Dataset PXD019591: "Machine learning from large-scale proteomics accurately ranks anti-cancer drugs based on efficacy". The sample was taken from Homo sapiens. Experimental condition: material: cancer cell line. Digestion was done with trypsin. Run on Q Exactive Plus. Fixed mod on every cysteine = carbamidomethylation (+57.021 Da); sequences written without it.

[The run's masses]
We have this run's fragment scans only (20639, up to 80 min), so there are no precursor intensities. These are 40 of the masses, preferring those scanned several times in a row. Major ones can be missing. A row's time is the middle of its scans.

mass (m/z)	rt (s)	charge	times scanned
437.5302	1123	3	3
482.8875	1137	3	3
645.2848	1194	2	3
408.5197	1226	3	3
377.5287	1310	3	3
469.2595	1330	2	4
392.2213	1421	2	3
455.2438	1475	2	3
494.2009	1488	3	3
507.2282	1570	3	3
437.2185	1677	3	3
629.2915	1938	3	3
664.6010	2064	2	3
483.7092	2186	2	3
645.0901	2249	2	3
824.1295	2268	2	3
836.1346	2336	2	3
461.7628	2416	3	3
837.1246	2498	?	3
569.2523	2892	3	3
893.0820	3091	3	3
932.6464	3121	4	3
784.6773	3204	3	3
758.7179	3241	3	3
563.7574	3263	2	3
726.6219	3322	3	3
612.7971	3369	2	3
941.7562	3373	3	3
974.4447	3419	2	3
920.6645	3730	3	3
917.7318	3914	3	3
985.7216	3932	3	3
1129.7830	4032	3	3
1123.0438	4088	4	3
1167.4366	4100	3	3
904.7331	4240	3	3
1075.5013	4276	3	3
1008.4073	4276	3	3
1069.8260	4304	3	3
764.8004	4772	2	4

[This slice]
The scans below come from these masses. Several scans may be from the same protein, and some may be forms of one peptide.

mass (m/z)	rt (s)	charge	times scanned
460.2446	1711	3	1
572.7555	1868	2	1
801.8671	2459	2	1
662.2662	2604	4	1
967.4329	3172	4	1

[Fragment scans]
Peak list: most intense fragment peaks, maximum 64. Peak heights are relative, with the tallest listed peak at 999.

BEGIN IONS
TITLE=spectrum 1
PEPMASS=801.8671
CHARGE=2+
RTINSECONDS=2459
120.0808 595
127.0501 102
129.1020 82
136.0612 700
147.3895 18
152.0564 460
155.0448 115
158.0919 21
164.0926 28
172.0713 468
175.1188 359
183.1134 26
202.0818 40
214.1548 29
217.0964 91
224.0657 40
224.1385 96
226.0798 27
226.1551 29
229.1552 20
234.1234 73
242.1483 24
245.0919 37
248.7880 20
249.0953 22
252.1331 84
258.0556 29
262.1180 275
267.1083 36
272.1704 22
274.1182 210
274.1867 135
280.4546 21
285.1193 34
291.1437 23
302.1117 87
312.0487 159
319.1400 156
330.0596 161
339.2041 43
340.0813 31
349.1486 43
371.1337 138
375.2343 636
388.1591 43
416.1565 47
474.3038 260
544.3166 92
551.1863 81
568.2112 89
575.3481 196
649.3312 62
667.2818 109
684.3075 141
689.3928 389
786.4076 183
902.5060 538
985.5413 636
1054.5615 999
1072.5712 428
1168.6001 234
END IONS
Possible peptides:
1. GNFNST[Phospho]VNNTVTVR: good
Assigned peaks: 120.0808 -> imm. F, 155.0448 -> b2-17, 158.0919 -> y1-17, 172.0713 -> b2, 175.1188 -> y1, 202.0818 -> NS internal, 234.1234 -> NF-28 internal, 262.1180 -> NF internal, 274.1867 -> y2, 291.1437 -> a3, 302.1117 -> b3-17, 319.1400 -> b3, 349.1486 -> FNS internal, 375.2343 -> y3, 416.1565 -> b4-17, 474.3038 -> y4, 575.3481 -> y5, 689.3928 -> y6, 786.4076 -> y7-17, 902.5060 -> y8, 985.5413 -> y9-98, 1072.5712 -> y10-98

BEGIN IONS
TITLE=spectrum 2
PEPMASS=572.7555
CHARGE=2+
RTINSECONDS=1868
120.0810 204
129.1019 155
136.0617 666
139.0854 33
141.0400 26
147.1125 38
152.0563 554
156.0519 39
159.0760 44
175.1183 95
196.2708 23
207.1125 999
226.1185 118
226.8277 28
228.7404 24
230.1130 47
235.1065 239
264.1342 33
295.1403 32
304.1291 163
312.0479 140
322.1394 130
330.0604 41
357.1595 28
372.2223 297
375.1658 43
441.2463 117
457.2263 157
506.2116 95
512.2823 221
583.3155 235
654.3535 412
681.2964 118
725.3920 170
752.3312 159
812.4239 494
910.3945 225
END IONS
Possible peptides:
1. SFSAAAAS[Phospho]PQK: firm
Assigned peaks: 120.0810 -> imm. F, 129.1019 -> y1-18, 147.1125 -> y1, 159.0760 -> SA internal, 207.1125 -> a2, 226.1185 -> PQ internal, 230.1130 -> SAA internal, 235.1065 -> b2, 304.1291 -> b3-18, 322.1394 -> b3, 372.2223 -> y3, 375.1658 -> b4-18, 441.2463 -> y4-98, 512.2823 -> y5-98, 583.3155 -> y6-98, 654.3535 -> y7-98, 681.2964 -> y6, 725.3920 -> y8-98, 752.3312 -> y7, 812.4239 -> y9-98, 910.3945 -> y9

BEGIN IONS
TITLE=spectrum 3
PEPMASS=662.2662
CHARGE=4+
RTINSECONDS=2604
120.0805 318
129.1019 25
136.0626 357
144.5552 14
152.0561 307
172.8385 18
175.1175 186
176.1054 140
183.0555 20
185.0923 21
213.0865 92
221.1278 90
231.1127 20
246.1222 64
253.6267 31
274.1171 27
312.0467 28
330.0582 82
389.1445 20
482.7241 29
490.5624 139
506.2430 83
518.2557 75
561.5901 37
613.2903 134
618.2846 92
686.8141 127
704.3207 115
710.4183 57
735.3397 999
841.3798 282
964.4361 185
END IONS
Possible peptides:
1. FT[Phospho]GSFDDDPDPHRDPYGEEVDR: tentative
2. FTGS[Phospho]FDDDPDPHRDPYGEEVDR: tentative
Assigned peaks for the first candidate: 120.0805 -> imm. F, 175.1175 -> y1, 185.0923 -> DP-28 internal, 213.0865 -> DP internal, 231.1127 -> b2-98, 482.7241 -> y8^2, 490.5624 -> y12^3, 506.2430 -> DPHR internal, 518.2557 -> y4, 618.2846 -> y10^2, 686.8141 -> y11^2, 704.3207 -> y6, 735.3397 -> y12^2, 841.3798 -> y14^2, 964.4361 -> y8

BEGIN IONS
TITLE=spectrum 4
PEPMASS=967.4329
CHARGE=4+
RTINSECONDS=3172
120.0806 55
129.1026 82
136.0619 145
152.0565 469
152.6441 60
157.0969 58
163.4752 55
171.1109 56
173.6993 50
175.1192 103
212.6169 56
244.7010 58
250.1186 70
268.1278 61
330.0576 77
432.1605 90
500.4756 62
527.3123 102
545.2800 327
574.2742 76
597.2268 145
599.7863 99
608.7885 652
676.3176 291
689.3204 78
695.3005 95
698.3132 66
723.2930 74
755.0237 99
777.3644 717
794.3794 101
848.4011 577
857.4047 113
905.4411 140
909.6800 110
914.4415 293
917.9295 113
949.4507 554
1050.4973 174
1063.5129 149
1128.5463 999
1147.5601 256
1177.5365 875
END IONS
Possible peptides:
1. [Gln->pyro-Glu]-QHS[Phospho]NPGHAGPFPVVSVHNTTINPTS[Phospho]PTTATMANANR: fair
2. [Gln->pyro-Glu]-QHSNPGHAGPFPVVS[Phospho]VHNTTINPTS[Phospho]PTTATMANANR: speculative
Assigned peaks for the first candidate: 120.0806 -> imm. F, 175.1192 -> y1, 432.1605 -> b4-98, 545.2800 -> y5, 574.2742 -> y11^2, 597.2268 -> b11^2, 608.7885 -> y12-98^2, 676.3176 -> y6, 695.3005 -> b13^2, 723.2930 -> b7-98, 777.3644 -> y7, 848.4011 -> y8, 857.4047 -> b17-98^2, 914.4415 -> b18-98^2, 949.4507 -> y9, 1050.4973 -> y10, 1147.5601 -> y11

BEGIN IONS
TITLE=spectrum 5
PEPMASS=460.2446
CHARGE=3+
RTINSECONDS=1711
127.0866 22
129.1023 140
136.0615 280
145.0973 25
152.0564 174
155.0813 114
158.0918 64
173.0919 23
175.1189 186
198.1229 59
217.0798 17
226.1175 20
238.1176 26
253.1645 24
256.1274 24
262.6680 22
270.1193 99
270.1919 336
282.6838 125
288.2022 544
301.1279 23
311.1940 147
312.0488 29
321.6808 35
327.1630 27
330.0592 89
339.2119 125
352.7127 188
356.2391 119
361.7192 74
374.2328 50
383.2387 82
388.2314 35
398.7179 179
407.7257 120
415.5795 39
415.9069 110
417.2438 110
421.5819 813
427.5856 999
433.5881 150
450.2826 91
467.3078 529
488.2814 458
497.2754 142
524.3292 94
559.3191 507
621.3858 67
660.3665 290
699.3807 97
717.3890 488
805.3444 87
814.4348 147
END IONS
Possible peptides:
1. RLS[Phospho]KPGTAAELR: firm
Assigned peaks: 127.0866 -> b2-17^2, 145.0973 -> TA-28 internal, 155.0813 -> PG internal, 158.0918 -> y1-17, 173.0919 -> TA internal, 175.1189 -> y1, 238.1176 -> PGT-18 internal, 253.1645 -> b2-17, 256.1274 -> PGT internal, 270.1919 -> b2, 282.6838 -> b5-98^2, 288.2022 -> y2, 311.1940 -> b6-98^2, 321.6808 -> y6-18^2, 327.1630 -> PGTA internal, 339.2119 -> b3-98, 361.7192 -> b7-98^2, 398.7179 -> y8-18^2, 407.7257 -> y8^2, 417.2438 -> y3, 427.5856 -> prec-98^3, 467.3078 -> b4-98, 488.2814 -> y4, 497.2754 -> b10-98^2, 559.3191 -> y5, 621.3858 -> b6-98, 660.3665 -> y6, 699.3807 -> y7-18, 717.3890 -> y7, 814.4348 -> y8

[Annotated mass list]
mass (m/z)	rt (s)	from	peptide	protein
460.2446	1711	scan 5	RLS[Phospho]KPGTAAELR	DOCK11
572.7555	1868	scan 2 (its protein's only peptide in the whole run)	SFSAAAAS[Phospho]PQK	AKIRIN2 (rests on one peptide)
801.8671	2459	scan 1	GNFNST[Phospho]VNNTVTVR	DOCK10
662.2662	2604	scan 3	FT[Phospho]GSFDDDPDPHRDPYGEEVDR (site uncertain)	SEC16A
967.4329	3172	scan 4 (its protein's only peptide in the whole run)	[Gln->pyro-Glu]-QHS[Phospho]NPGHAGPFPVVSVHNTTINPTS[Phospho]PTTATMANANR (uncertain)	TRIM33, if the peptide is right (rests on one peptide)